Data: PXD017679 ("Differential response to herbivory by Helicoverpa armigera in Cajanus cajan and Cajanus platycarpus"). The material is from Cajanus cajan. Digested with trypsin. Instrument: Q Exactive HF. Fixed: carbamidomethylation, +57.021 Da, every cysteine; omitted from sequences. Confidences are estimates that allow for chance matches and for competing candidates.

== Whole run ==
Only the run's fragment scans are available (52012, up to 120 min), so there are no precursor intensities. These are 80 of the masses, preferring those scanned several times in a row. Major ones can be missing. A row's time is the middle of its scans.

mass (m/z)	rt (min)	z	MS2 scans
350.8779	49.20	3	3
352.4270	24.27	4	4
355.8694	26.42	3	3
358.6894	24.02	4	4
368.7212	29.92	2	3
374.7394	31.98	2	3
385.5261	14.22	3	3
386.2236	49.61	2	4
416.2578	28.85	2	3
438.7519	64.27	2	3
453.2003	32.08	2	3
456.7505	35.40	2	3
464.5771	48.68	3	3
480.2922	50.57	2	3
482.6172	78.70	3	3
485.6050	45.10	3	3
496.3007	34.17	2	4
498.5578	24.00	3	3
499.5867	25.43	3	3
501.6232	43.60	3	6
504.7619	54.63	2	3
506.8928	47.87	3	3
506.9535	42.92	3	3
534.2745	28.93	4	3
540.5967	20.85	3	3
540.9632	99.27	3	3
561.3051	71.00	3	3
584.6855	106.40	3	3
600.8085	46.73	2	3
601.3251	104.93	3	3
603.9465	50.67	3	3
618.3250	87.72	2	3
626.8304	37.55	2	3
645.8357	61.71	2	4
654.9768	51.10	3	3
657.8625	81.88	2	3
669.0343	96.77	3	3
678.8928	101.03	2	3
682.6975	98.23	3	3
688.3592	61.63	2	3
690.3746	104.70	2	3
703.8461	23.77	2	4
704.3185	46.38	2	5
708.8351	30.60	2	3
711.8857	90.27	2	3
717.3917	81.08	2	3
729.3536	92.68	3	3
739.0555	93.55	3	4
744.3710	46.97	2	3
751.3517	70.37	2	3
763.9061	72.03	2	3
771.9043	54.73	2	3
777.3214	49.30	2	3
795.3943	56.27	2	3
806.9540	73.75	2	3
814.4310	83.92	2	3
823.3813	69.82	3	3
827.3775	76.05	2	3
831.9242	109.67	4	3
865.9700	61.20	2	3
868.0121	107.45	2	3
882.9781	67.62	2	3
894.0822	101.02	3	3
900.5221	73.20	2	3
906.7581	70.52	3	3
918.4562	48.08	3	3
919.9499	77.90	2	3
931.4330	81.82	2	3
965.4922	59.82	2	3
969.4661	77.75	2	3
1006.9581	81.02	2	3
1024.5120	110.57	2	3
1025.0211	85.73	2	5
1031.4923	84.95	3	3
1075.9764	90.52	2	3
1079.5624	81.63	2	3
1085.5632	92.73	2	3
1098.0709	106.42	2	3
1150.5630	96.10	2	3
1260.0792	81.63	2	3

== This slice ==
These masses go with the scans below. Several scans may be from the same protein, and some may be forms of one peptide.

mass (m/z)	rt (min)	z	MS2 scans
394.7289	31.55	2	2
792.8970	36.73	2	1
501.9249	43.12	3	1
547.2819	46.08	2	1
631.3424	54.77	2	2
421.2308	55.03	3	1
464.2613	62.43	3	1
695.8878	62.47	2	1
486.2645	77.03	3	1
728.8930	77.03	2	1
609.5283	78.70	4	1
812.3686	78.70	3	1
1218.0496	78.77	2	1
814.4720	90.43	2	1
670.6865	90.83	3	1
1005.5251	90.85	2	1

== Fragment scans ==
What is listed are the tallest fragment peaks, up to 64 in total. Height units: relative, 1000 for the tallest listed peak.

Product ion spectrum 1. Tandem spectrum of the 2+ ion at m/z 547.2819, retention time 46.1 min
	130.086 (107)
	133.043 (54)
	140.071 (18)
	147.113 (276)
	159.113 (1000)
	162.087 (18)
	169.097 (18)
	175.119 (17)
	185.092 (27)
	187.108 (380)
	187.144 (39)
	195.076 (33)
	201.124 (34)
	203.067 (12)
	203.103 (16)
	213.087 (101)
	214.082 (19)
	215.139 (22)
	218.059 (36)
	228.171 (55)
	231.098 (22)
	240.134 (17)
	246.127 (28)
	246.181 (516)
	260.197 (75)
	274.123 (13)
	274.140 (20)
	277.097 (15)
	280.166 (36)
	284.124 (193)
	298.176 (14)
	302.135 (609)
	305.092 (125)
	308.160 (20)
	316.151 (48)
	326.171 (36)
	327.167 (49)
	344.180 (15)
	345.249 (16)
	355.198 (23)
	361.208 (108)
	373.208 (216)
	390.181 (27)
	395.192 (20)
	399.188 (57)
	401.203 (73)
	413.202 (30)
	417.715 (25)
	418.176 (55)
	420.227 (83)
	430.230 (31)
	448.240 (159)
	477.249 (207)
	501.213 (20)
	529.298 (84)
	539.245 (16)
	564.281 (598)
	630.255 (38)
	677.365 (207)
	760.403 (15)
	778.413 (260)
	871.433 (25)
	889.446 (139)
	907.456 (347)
Proposed sequence: SVETISGCLK
Reliability: 99%
Source protein: Pyruvate kinase (KK1_006424, A0A151U359)
Assigned peaks:
  130.086 y1-NH3
  133.043 Imm-C(cam)
  147.113 y1
  159.113 a2
  169.097 b2-H2O
  187.108 b2
  187.144 internal TI-CO
  201.124 internal IS
  203.103 internal ET-CO
  213.087 internal ET-H2O
  215.139 internal TI
  218.059 internal GC
  231.098 internal ET
  246.127 internal CL-CO
  260.197 y2
  274.123 internal CL
  305.092 internal SGC
  316.151 b3
  326.171 internal ETI-H2O
  344.180 internal ETI
  399.188 b4-H2O
  418.176 internal ISGC
  420.227 y3
  477.249 y4
  564.281 y5
  677.365 y6
  760.403 y7-H2O
  778.413 y7
  889.446 y8-H2O
  907.456 y8

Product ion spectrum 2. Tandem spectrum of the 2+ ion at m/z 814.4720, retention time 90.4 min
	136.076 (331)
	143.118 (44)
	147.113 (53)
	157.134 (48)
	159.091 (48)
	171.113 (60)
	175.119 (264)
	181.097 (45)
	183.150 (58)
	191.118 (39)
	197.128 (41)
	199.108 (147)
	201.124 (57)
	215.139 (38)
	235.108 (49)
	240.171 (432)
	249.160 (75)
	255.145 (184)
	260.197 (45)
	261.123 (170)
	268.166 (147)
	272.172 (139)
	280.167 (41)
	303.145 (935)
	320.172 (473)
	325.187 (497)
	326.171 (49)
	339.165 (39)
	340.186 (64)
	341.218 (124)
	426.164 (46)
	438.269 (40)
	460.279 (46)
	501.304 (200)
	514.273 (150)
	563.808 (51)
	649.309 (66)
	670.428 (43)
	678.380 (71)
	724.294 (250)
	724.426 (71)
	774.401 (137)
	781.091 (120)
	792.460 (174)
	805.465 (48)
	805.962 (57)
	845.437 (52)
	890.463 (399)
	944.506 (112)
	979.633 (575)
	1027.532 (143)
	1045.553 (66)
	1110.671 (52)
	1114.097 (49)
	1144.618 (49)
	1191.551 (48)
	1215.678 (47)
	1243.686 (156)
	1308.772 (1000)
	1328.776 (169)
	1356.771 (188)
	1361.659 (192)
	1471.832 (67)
Proposed sequence: YRPTMPVLSVVIPR
Reliability: 99%
Source protein: Pyruvate kinase (KK1_006424, A0A151U359)
Assigned peaks:
  136.076 Imm-Y
  171.113 internal PT-CO
  175.119 y1
  181.097 internal PT-H2O
  197.128 internal PV
  199.108 internal PT
  201.124 internal LS
  255.145 y2-NH3
  272.172 y2
  303.145 b2-NH3
  320.172 b2
  514.273 b9-H2O^2
  563.808 b10-H2O^2
  649.309 b5
  670.428 y6
  724.426 y13-NH3^2
  805.465 parent-H2O^2
  805.962 parent-NH3^2
  845.437 b7
  979.633 y9
  1027.532 b9-H2O
  1045.553 b9
  1110.671 y10
  1144.618 b10
  1243.686 b11
  1308.772 y12
  1328.776 a12
  1356.771 b12

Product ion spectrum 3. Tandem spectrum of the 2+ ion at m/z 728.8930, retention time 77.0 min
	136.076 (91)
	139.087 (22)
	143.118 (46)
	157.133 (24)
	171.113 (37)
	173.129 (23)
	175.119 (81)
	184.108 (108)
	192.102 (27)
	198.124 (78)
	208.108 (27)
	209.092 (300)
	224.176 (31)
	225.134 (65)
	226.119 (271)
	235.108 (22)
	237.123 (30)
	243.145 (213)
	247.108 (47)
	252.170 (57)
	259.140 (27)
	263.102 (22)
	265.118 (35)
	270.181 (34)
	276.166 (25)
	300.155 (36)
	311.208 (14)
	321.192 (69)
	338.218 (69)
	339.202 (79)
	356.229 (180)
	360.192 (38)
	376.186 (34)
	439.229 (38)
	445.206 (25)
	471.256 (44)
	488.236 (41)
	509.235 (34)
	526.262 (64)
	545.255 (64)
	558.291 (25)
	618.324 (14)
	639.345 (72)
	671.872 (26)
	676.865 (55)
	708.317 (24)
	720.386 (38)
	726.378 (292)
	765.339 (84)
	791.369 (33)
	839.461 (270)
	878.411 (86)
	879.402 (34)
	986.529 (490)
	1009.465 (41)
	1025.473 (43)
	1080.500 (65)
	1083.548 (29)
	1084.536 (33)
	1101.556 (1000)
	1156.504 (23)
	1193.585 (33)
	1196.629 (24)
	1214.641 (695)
Proposed sequence: NKIDFLSLSYTR
Reliability: 99%
Source protein: Pyruvate kinase (KK1_006424, A0A151U359)
Assigned peaks:
  136.076 Imm-Y
  175.119 y1
  225.134 b2-H2O
  226.119 b2-NH3
  235.108 internal DF-CO
  243.145 b2
  259.140 y2-NH3
  263.102 internal DF
  276.166 y2
  338.218 b3-H2O
  339.202 b3-NH3
  356.229 b3
  376.186 internal IDF
  439.229 y3
  471.256 b4
  509.235 y4-NH3
  526.262 y4
  618.324 b5
  639.345 y5
  671.872 y11^2
  720.386 parent-NH3^2
  726.378 y6
  839.461 y7
  986.529 y8
  1083.548 y9-H2O
  1084.536 y9-NH3
  1101.556 y9
  1196.629 y10-H2O
  1214.641 y10
Looks chimeric with: YTIAMLGYGPEDK, 2+, precursor 729.35. Ions: b2 265.118, y4 488.236, y5 545.255, y6 708.317, y7 765.339, y9 1009.465, y10 1080.500, y11 1193.585

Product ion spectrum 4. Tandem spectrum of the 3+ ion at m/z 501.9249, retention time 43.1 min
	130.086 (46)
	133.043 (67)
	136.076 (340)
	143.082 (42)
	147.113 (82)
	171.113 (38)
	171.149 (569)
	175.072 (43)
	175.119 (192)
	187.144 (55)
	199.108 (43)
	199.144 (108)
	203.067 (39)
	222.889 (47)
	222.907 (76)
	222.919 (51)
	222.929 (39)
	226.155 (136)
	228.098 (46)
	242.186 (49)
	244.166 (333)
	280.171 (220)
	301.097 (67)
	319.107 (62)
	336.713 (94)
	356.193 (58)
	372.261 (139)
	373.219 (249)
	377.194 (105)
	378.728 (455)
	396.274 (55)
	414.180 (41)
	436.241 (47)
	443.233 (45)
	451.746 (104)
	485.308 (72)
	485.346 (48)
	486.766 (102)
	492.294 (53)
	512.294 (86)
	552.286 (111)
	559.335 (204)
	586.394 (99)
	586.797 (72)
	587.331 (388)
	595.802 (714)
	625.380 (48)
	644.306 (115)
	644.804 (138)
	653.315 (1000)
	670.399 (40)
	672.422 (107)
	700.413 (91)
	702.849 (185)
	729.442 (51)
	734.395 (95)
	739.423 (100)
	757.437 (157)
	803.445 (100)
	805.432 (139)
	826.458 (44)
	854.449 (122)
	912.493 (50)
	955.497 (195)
Proposed sequence: VVDSMTDNLRPTR
Reliability: 99%
Source protein: Pyruvate kinase (KK1_006424, A0A151U359)
Assigned peaks:
  171.113 internal PT-CO
  171.149 a2
  175.072 internal DS-CO
  175.119 y1
  199.108 internal PT
  199.144 b2
  203.067 internal DS
  356.193 y3-NH3
  373.219 y3
  378.728 y6^2
  436.241 y7^2
  486.766 y8^2
  512.294 y4-NH3
  552.286 y9^2
  586.797 y10-H2O^2
  595.802 y10^2
  625.380 y5-NH3
  644.306 y11-H2O^2
  644.804 y11-NH3^2
  653.315 y11^2
  702.849 y12^2
  739.423 y6-NH3
  854.449 y7-NH3
  955.497 y8-NH3
Looks chimeric with: YGRPLLGCTIKPK, 3+, precursor 501.62. Ions: y1 147.113, y2 244.166, y3 372.261, b3 377.194, y4 485.346, y5 586.394, b5 587.331, b6 700.413, b7 757.437, y7 803.445

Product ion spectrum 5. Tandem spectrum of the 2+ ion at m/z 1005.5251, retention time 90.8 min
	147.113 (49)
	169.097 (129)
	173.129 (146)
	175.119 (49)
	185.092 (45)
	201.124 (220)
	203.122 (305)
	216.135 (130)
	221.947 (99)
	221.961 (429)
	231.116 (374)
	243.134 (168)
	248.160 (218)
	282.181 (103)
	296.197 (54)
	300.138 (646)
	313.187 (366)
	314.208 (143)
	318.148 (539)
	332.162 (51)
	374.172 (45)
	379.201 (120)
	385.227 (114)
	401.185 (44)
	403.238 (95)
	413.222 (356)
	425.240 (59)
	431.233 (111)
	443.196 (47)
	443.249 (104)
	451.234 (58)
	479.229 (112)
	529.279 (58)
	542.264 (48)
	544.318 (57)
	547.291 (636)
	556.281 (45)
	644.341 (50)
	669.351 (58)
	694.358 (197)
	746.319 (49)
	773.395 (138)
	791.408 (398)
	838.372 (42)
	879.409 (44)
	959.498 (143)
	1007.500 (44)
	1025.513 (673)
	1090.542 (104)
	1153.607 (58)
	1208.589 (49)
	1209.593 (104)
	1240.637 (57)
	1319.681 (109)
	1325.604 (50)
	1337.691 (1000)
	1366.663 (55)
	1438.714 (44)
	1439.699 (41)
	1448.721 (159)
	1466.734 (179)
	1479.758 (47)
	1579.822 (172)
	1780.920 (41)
Proposed sequence: MVSILEPSKPSFFPAMTK
Reliability: 99%
Source protein: Pyruvate kinase (KK1_006424, A0A151U359)
Assigned peaks:
  147.113 y1
  169.097 internal PA
  173.129 internal SI-CO
  185.092 internal PS
  201.124 internal SI
  203.122 a2
  216.135 internal SK
  231.116 b2
  243.134 internal LE
  248.160 y2
  296.197 internal SIL-H2O
  300.138 b3-H2O
  313.187 internal PSK
  314.208 internal SIL
  318.148 b3
  332.162 internal PSF
  379.201 y3
  401.185 internal PAMT
  403.238 a4
  413.222 b4-H2O
  431.233 b4
  443.249 internal SILE
  479.229 internal PSFF
  529.279 y5-H2O
  544.318 b5
  547.291 y5
  644.341 internal PSKPSF
  669.351 y12^2
  694.358 y6
  1007.500 y9-H2O
  1025.513 y9
  1153.607 y10
  1240.637 y11
  1319.681 y12-H2O
  1337.691 y12
  1448.721 y13-H2O
  1466.734 y13
  1579.822 y14

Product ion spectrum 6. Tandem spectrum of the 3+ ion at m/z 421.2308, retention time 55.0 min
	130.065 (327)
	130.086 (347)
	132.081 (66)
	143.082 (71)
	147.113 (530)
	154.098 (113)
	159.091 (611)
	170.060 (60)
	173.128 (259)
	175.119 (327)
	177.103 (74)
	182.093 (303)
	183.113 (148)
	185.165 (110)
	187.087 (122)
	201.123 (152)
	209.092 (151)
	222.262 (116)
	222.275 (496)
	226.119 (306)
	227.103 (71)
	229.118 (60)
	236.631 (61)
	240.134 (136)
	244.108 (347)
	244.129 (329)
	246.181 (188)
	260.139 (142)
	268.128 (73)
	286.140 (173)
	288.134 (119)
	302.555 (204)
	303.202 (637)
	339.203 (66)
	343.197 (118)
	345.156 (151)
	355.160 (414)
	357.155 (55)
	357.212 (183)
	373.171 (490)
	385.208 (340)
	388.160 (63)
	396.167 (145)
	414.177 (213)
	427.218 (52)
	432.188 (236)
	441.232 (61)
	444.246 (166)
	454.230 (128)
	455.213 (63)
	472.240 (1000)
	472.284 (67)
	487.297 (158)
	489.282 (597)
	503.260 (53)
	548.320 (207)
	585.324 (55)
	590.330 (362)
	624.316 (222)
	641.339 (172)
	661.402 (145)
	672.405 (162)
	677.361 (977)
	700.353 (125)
Proposed sequence: DKEVISTWGVK
Reliability: 99%
Source protein: Pyruvate kinase (KK1_006424, A0A151U359)
Assigned peaks:
  130.086 y1-NH3
  147.113 y1
  159.091 Imm-W
  173.128 internal IS-CO
  183.113 internal IS-H2O
  187.087 b3^2
  201.123 internal IS
  226.119 b2-H2O
  227.103 b2-NH3
  229.118 internal EV
  236.631 y4-NH3^2
  244.108 internal WG
  244.129 b2
  246.181 y2
  260.139 internal TW-CO
  288.134 internal TW
  303.202 y3
  339.203 internal KEV-H2O
  345.156 internal TWG
  355.160 b3-H2O
  357.212 internal KEV
  373.171 b3
  432.188 internal STWG
  444.246 a4
  454.230 b4-H2O
  455.213 b4-NH3
  472.240 b4
  489.282 y4
  585.324 b5
  590.330 y5
  677.361 y6

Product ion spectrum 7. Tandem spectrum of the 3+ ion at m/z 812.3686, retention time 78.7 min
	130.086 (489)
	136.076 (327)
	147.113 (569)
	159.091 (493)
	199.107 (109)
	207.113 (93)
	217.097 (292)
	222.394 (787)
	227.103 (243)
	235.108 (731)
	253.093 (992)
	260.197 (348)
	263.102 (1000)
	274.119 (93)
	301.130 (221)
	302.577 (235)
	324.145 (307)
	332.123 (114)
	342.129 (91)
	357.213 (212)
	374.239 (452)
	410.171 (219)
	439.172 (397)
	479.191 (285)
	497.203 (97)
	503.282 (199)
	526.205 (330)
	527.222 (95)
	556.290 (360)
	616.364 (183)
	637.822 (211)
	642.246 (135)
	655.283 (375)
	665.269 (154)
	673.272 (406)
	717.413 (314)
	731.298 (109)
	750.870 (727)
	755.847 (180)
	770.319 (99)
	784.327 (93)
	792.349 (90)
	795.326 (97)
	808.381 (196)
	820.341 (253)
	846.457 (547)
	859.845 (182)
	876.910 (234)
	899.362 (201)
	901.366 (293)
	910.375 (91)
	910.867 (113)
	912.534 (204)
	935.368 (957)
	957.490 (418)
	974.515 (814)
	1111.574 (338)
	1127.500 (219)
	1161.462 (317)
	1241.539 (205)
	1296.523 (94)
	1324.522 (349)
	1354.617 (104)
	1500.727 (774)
Proposed sequence: FDFSWHDPEYHQETLENLK
Reliability: 99%
Source protein: Pyruvate kinase (KK1_006424, A0A151U359)
Assigned peaks:
  130.086 y1-NH3
  136.076 Imm-Y
  147.113 y1
  159.091 Imm-W
  199.107 internal PE-CO
  227.103 internal PE
  235.108 a2
  253.093 internal HD
  260.197 y2
  263.102 b2
  274.119 internal SW
  301.130 internal YH
  324.145 internal WH
  342.129 internal DPE
  357.213 y3-NH3
  374.239 y3
  410.171 b3
  439.172 internal WHD
  479.191 b4-H2O
  497.203 b4
  503.282 y4
  526.205 internal SWHD
  527.222 internal PEYH
  556.290 y9^2
  616.364 y5
  637.822 y10^2
  655.283 internal PEYHQ
  665.269 b5-H2O
  717.413 y6
  731.298 b11^2
  750.870 y12^2
  784.327 internal PEYHQE
  792.349 a6
  795.326 b12^2
  808.381 y13^2
  820.341 b6
  846.457 y7
  859.845 b13^2
  876.910 y14^2
  901.366 b14-H2O^2
  910.375 b14^2
  935.368 b7
  957.490 y8-NH3
  974.515 y8
  1111.574 y9
  1161.462 b9
  1296.523 a10
  1324.522 b10
  1500.727 y12

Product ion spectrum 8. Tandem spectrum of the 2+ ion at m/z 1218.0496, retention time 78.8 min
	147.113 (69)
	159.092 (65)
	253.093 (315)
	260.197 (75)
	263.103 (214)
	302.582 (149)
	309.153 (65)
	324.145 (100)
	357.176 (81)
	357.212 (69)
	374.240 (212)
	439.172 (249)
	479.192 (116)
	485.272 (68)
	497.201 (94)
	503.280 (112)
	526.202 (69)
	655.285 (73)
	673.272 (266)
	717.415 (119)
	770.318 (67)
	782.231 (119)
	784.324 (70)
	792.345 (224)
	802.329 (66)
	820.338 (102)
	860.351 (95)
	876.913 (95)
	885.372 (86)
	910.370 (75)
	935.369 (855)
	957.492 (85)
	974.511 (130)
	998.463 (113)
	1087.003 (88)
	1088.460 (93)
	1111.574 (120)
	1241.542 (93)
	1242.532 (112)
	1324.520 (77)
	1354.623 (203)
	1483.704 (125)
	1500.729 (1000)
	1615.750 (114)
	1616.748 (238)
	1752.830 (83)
The same neutral mass as scan 7, at another charge and at about the same time. The peaks in common include that scan's y2, y3, y4, y6, y8, y9, y12 and y14^2.
Proposed sequence: FDFSWHDPEYHQETLENLK
Reliability: 99%
Source protein: Pyruvate kinase (KK1_006424, A0A151U359)
Assigned peaks:
  147.113 y1
  159.092 Imm-W
  253.093 internal HD
  260.197 y2
  263.103 b2
  324.145 internal WH
  357.176 internal LEN
  357.212 y3-NH3
  374.240 y3
  439.172 internal WHD
  479.192 b4-H2O
  485.272 y4-H2O
  497.201 b4
  503.280 y4
  526.202 internal SWHD
  655.285 internal PEYHQ
  717.415 y6
  784.324 internal PEYHQE
  792.345 a6
  802.329 b6-H2O
  820.338 b6
  876.913 y14^2
  910.370 b14^2
  935.369 b7
  957.492 y8-NH3
  974.511 y8
  1087.003 y17^2
  1088.460 b17^2
  1111.574 y9
  1324.520 b10
  1483.704 y12-NH3
  1500.729 y12
  1615.750 y13
  1752.830 y14

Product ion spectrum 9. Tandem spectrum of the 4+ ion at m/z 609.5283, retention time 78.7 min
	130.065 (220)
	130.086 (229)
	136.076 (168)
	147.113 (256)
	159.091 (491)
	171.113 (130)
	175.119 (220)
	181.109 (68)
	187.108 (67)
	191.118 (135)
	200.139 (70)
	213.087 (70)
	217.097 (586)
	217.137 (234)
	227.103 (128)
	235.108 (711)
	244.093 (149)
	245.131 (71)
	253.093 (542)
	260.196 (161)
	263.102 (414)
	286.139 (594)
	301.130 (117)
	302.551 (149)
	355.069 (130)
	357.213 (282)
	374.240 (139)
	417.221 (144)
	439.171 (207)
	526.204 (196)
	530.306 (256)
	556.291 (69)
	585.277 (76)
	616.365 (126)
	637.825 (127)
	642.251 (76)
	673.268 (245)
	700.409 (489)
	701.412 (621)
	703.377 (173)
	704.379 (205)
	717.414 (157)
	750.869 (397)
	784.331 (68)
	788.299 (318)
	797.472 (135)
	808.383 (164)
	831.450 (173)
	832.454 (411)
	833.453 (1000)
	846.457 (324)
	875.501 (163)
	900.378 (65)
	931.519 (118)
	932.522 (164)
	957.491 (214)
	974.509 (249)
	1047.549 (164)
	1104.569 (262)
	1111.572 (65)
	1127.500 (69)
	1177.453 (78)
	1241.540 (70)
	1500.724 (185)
Same neutral mass as scan 7, in a different charge state and at about the same time. Shared peaks include that scan's y7, y8, y9, y9^2, y10^2, y12, y12^2 and y13^2.
Proposed sequence: FDFSWHDPEYHQETLENLK
Reliability: 99%
Source protein: Pyruvate kinase (KK1_006424, A0A151U359)
Assigned peaks:
  130.086 y1-NH3
  136.076 Imm-Y
  147.113 y1
  159.091 Imm-W
  235.108 a2
  260.196 y2
  263.102 b2
  357.213 y3-NH3
  374.240 y3
  439.171 internal WHD
  526.204 internal SWHD
  556.291 y9^2
  616.365 y5
  637.825 y10^2
  717.414 y6
  750.869 y12^2
  808.383 y13^2
  846.457 y7
  957.491 y8-NH3
  974.509 y8
  1111.572 y9
  1500.724 y12

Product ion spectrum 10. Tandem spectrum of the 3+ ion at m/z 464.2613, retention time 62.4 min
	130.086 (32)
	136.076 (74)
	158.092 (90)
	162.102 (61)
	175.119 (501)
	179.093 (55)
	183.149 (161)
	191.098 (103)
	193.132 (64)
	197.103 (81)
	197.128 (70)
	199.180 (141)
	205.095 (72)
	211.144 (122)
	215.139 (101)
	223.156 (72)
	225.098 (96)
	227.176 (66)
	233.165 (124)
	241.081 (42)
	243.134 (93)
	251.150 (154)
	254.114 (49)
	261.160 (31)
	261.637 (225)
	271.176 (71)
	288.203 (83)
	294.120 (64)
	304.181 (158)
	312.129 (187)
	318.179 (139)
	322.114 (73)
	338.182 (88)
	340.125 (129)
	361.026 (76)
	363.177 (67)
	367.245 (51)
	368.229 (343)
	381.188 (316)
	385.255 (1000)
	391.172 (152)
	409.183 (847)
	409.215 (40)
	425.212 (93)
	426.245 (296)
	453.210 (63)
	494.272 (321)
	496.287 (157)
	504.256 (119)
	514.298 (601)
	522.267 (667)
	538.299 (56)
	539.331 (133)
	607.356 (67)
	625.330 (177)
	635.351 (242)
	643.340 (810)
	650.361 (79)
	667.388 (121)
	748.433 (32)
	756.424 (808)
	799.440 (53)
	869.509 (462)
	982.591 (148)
Proposed sequence: PSSHLLLEEPIR
Reliability: 99%
Source protein: Pyruvate kinase (KK1_006424, A0A151U359)
Assigned peaks:
  158.092 y1-NH3
  175.119 y1
  183.149 internal PI-CO
  193.132 y3^2
  197.103 internal SH-CO
  199.180 internal LL-CO
  205.095 b4^2
  211.144 internal PI
  215.139 internal LE-CO
  223.156 internal HL-CO
  225.098 internal SH
  227.176 internal LL
  243.134 internal LE
  251.150 internal HL
  254.114 b3-H2O
  261.637 b5^2
  271.176 y2-NH3
  288.203 y2
  294.120 internal SSH-H2O
  312.129 internal SSH
  318.179 b6^2
  338.182 internal SHL
  367.245 y3-H2O
  368.229 y3-NH3
  381.188 a4
  385.255 y3
  391.172 b4-H2O
  409.183 b4
  425.212 internal SSHL
  494.272 a5
  496.287 y4-H2O
  504.256 b5-H2O
  514.298 y4
  522.267 b5
  607.356 a6
  625.330 y5-H2O
  635.351 b6
  643.340 y5
  748.433 b7
  756.424 y6
  869.509 y7
  982.591 y8

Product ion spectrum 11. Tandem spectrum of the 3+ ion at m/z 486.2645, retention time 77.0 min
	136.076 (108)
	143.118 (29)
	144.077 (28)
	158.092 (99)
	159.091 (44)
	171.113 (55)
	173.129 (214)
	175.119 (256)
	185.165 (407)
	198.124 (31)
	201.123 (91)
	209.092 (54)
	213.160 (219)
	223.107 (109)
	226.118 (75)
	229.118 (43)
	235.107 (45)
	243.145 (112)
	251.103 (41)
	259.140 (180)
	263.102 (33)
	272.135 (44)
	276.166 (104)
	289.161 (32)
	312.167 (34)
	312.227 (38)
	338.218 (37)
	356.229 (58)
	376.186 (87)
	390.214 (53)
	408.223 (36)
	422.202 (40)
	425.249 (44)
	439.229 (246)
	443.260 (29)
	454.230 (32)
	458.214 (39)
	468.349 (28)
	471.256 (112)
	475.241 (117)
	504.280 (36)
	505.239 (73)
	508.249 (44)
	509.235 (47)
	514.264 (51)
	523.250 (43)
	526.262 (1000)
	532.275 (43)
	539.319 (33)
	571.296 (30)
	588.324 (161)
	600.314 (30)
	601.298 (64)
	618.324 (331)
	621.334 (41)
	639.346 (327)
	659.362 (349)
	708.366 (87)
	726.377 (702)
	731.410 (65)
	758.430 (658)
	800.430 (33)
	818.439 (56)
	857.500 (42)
The same neutral mass as scan 3, in a different charge state and at about the same time. Recurring here: scan 3's b4, b5, y1, y2, y3, y4, y5 and y6.
Proposed sequence: NKIDFLSLSYTR
Reliability: 99%
Source protein: Pyruvate kinase (KK1_006424, A0A151U359)
Assigned peaks:
  136.076 Imm-Y
  158.092 y1-NH3
  173.129 internal LS-CO
  175.119 y1
  201.123 internal LS
  223.107 internal SY-CO
  226.118 b2-NH3
  229.118 internal ID
  235.107 internal DF-CO
  243.145 b2
  251.103 internal SY
  259.140 y2-NH3
  263.102 internal DF
  276.166 y2
  338.218 b3-H2O
  356.229 b3
  376.186 internal IDF
  422.202 y3-NH3
  439.229 y3
  443.260 a4
  454.230 b4-NH3
  471.256 b4
  504.280 internal KIDF
  508.249 y4-H2O
  509.235 y4-NH3
  526.262 y4
  600.314 b5-H2O
  601.298 b5-NH3
  618.324 b5
  621.334 y5-H2O
  639.346 y5
  708.366 y6-H2O
  726.377 y6
  731.410 b6
  800.430 b7-H2O
  818.439 b7

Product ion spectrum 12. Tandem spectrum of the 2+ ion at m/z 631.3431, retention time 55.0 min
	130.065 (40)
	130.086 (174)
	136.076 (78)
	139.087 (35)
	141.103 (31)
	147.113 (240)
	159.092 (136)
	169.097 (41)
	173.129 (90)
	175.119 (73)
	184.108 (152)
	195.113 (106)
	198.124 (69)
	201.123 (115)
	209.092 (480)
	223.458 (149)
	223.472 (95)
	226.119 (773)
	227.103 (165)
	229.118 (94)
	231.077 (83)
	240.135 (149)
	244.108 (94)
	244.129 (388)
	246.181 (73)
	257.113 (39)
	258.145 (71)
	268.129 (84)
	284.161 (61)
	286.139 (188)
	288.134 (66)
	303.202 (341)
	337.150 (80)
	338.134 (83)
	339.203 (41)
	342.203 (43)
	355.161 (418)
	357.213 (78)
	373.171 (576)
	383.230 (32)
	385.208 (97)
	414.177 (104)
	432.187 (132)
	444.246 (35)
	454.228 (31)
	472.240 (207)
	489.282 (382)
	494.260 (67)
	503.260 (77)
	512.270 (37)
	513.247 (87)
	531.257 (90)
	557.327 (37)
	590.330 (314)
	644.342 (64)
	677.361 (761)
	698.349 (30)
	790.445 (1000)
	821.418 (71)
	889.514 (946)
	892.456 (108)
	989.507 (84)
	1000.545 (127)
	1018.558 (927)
Same neutral mass as scan 6, at another charge and at about the same time. The peaks in common include scan 6's b3, b4, y1, y2, y3, y4, y5 and y6.
Proposed sequence: DKEVISTWGVK
Reliability: 99%
Source protein: Pyruvate kinase (KK1_006424, A0A151U359)
Assigned peaks:
  130.086 y1-NH3
  147.113 y1
  159.092 Imm-W
  173.129 internal IS-CO
  201.123 internal IS
  226.119 b2-H2O
  227.103 b2-NH3
  229.118 internal EV
  240.135 internal KE-H2O
  244.108 internal WG
  244.129 b2
  246.181 y2
  258.145 internal KE
  284.161 b5-H2O^2
  288.134 internal TW
  303.202 y3
  339.203 internal KEV-H2O
  342.203 internal EVI
  355.161 b3-H2O
  357.213 internal KEV
  373.171 b3
  432.187 internal STWG
  444.246 a4
  454.228 b4-H2O
  472.240 b4
  489.282 y4
  590.330 y5
  677.361 y6
  790.445 y7
  889.514 y8
  1000.545 y9-H2O
  1018.558 y9

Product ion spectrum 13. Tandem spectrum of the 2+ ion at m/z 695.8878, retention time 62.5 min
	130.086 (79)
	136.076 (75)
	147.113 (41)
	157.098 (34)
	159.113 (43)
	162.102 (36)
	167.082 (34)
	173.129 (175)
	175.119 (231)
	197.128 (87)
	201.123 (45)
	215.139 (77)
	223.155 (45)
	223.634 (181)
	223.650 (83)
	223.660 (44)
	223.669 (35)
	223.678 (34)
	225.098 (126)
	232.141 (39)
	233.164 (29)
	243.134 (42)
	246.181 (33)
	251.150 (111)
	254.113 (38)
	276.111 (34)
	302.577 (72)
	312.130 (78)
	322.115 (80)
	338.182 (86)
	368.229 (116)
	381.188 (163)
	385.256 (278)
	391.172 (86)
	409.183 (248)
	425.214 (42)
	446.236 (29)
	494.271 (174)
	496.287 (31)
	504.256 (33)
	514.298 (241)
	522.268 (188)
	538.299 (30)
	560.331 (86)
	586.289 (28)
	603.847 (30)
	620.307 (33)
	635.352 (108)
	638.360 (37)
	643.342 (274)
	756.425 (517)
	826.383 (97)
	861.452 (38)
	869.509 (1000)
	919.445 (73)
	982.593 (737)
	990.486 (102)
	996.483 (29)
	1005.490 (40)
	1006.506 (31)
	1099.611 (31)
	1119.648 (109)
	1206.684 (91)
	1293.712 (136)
The same neutral mass as scan 10, in a different charge state and at about the same time. Recurring here: that scan's b6, y1, y3, y4, y5, y6, y7 and y8.
Proposed sequence: PSSHLLLEEPIR
Reliability: 99%
Source protein: Pyruvate kinase (KK1_006424, A0A151U359)
Assigned peaks:
  157.098 a2
  167.082 b2-H2O
  175.119 y1
  215.139 internal LE-CO
  223.155 internal HL-CO
  225.098 internal SH
  243.134 internal LE
  251.150 internal HL
  254.113 b3-H2O
  312.130 internal SSH
  338.182 internal SHL
  368.229 y3-NH3
  381.188 a4
  385.256 y3
  391.172 b4-H2O
  409.183 b4
  425.214 internal SSHL
  494.271 a5
  496.287 y4-H2O
  504.256 b5-H2O
  514.298 y4
  522.268 b5
  560.331 y9^2
  603.847 y10^2
  635.352 b6
  638.360 y11-H2O^2
  643.342 y5
  756.425 y6
  869.509 y7
  982.593 y8
  1119.648 y9
  1206.684 y10
  1293.712 y11

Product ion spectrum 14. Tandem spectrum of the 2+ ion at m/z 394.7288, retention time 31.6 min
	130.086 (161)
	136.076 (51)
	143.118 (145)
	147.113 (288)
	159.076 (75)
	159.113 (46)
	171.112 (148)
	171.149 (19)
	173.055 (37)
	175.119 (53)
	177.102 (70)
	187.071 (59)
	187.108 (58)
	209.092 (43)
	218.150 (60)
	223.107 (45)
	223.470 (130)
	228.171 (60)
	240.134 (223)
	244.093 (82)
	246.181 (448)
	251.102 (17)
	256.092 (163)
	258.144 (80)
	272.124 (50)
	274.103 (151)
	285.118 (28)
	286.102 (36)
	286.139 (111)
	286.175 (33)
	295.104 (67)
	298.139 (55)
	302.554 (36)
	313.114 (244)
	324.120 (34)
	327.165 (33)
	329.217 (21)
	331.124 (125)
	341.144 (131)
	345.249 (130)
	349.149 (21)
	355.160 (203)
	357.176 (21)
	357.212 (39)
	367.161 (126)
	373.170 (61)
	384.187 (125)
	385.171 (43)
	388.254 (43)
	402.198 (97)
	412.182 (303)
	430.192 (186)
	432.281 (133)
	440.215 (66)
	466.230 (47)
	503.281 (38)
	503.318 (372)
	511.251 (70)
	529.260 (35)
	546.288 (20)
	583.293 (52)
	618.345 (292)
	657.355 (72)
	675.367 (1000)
Proposed sequence: LGDASVVK
Reliability: 99%
Source protein: Pyruvate kinase (KK1_006424, A0A151U359)
Assigned peaks:
  130.086 y1-NH3
  143.118 a2
  147.113 y1
  159.076 internal AS
  159.113 internal SV-CO
  171.112 b2
  173.055 internal GD
  187.071 internal DA
  187.108 internal SV
  228.171 y2-H2O
  244.093 internal GDA
  246.181 y2
  256.092 internal DAS-H2O
  258.144 a3
  274.103 internal DAS
  286.139 b3
  286.175 internal SVV
  331.124 internal GDAS
  345.249 y3
  357.176 b4
  357.212 internal ASVV
  373.170 internal DASV
  432.281 y4
  503.318 y5
  618.345 y6
  657.355 y7-H2O
  675.367 y7

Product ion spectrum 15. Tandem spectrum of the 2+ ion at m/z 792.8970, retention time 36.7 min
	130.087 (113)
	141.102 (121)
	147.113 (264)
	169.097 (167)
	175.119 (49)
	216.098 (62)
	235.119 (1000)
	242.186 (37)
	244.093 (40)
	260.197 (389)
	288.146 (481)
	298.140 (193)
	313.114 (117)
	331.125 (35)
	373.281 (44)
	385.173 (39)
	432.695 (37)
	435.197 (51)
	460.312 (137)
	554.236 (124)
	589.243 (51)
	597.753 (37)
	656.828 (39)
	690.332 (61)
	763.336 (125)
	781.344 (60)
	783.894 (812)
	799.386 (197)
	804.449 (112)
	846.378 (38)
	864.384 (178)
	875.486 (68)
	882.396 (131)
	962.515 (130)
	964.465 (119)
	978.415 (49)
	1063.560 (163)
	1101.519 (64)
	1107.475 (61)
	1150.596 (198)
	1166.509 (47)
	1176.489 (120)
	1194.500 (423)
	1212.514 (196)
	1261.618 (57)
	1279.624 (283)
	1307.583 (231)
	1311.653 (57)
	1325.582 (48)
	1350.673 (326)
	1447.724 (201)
Proposed sequence: HPAESTSATNESILK
Reliability: 99%
Source protein: Pyruvate kinase (KK1_006424, A0A151U359)
Assigned peaks:
  130.087 y1-NH3
  141.102 internal PA-CO
  147.113 y1
  169.097 internal PA
  216.098 internal TN
  235.119 b2
  242.186 y2-H2O
  244.093 internal NE
  260.197 y2
  288.146 b3-H2O
  298.140 internal PAE
  313.114 internal NES-H2O
  331.125 internal NES
  373.281 y3
  385.173 internal PAES
  432.695 b9-H2O^2
  435.197 b4
  460.312 y4
  554.236 b11-H2O^2
  597.753 b12-H2O^2
  763.336 b8-H2O
  781.344 b8
  783.894 parent-H2O^2
  804.449 y7
  864.384 b9-H2O
  875.486 y8
  882.396 b9
  962.515 y9
  978.415 b10-H2O
  1063.560 y10
  1107.475 b11-H2O
  1150.596 y11
  1194.500 b12-H2O
  1212.514 b12
  1261.618 y12-H2O
  1279.624 y12
  1307.583 b13-H2O
  1325.582 b13
  1350.673 y13
  1447.724 y14

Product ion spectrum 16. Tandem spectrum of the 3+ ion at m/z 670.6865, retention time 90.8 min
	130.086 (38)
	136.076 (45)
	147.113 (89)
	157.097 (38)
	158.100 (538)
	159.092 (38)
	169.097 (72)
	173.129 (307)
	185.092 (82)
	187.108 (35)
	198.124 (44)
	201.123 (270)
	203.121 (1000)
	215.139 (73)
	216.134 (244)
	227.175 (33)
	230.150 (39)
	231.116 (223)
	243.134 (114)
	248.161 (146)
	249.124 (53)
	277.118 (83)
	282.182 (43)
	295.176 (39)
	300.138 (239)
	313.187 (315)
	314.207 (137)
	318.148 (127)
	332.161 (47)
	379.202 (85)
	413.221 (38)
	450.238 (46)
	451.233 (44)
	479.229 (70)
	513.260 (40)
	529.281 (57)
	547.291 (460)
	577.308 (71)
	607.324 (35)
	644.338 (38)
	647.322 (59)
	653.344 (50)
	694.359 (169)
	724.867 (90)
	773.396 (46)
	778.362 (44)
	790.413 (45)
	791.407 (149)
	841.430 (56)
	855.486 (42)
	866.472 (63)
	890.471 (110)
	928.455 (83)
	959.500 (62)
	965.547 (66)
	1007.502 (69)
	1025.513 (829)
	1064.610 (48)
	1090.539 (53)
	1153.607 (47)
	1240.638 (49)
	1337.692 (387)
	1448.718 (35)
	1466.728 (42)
The same neutral mass as scan 5, at another charge and at about the same time. Shared peaks include scan 5's y3, y5, y6, y9, y10, y11, y12 and y13.
Proposed sequence: MVSILEPSKPSFFPAMTK
Reliability: 99%
Source protein: Pyruvate kinase (KK1_006424, A0A151U359)
Assigned peaks:
  130.086 y1-NH3
  147.113 y1
  157.097 internal PS-CO
  169.097 internal PA
  173.129 internal SI-CO
  185.092 internal PS
  187.108 internal VS
  198.124 internal SK-H2O
  201.123 internal SI
  203.121 a2
  215.139 internal LE-CO
  216.134 internal SK
  227.175 internal IL
  230.150 y2-H2O
  231.116 b2
  243.134 internal LE
  248.161 y2
  295.176 internal PSK-H2O
  300.138 b3-H2O
  313.187 internal PSK
  314.207 internal SIL
  318.148 b3
  332.161 internal PSF
  379.202 y3
  413.221 b4-H2O
  450.238 y4
  479.229 internal PSFF
  513.260 y9^2
  529.281 y5-H2O
  547.291 y5
  577.308 y10^2
  644.338 internal PSKPSF
  647.322 internal PSFFPA
  694.359 y6
  724.867 y13-H2O^2
  790.413 y14^2
  841.430 y7
  890.471 y16^2
  928.455 y8
  1007.502 y9-H2O
  1025.513 y9
  1153.607 y10
  1240.638 y11
  1337.692 y12
  1448.718 y13-H2O
  1466.728 y13

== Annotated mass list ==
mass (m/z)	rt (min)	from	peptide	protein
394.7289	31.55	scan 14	LGDASVVK	Pyruvate kinase (A0A151U359)
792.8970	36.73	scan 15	HPAESTSATNESILK	Pyruvate kinase (A0A151U359)
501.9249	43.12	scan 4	VVDSMTDNLRPTR	Pyruvate kinase (A0A151U359)
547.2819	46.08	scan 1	SVETISGCLK	Pyruvate kinase (A0A151U359)
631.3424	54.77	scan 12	DKEVISTWGVK	Pyruvate kinase (A0A151U359)
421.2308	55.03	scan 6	DKEVISTWGVK	Pyruvate kinase (A0A151U359)
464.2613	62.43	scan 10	PSSHLLLEEPIR	Pyruvate kinase (A0A151U359)
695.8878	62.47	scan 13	PSSHLLLEEPIR	Pyruvate kinase (A0A151U359)
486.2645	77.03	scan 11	NKIDFLSLSYTR	Pyruvate kinase (A0A151U359)
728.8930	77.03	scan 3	NKIDFLSLSYTR	Pyruvate kinase (A0A151U359)
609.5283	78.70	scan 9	FDFSWHDPEYHQETLENLK	Pyruvate kinase (A0A151U359)
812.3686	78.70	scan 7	FDFSWHDPEYHQETLENLK	Pyruvate kinase (A0A151U359)
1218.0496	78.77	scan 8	FDFSWHDPEYHQETLENLK	Pyruvate kinase (A0A151U359)
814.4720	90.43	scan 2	YRPTMPVLSVVIPR	Pyruvate kinase (A0A151U359)
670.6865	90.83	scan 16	MVSILEPSKPSFFPAMTK	Pyruvate kinase (A0A151U359)
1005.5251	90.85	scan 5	MVSILEPSKPSFFPAMTK	Pyruvate kinase (A0A151U359)

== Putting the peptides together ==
- Scans 1, 2, 3, 4, 5, 6, 7, 8, 9, 10, 11, 12, 13, 14, 15 and 16: 10 peptides of Pyruvate kinase (KK1_006424, A0A151U359). These scans cover residues 2-31, 42-51, 59-77, 208-230, 315-327, 429-442, 476-490 and 514-521 of its 527 residues.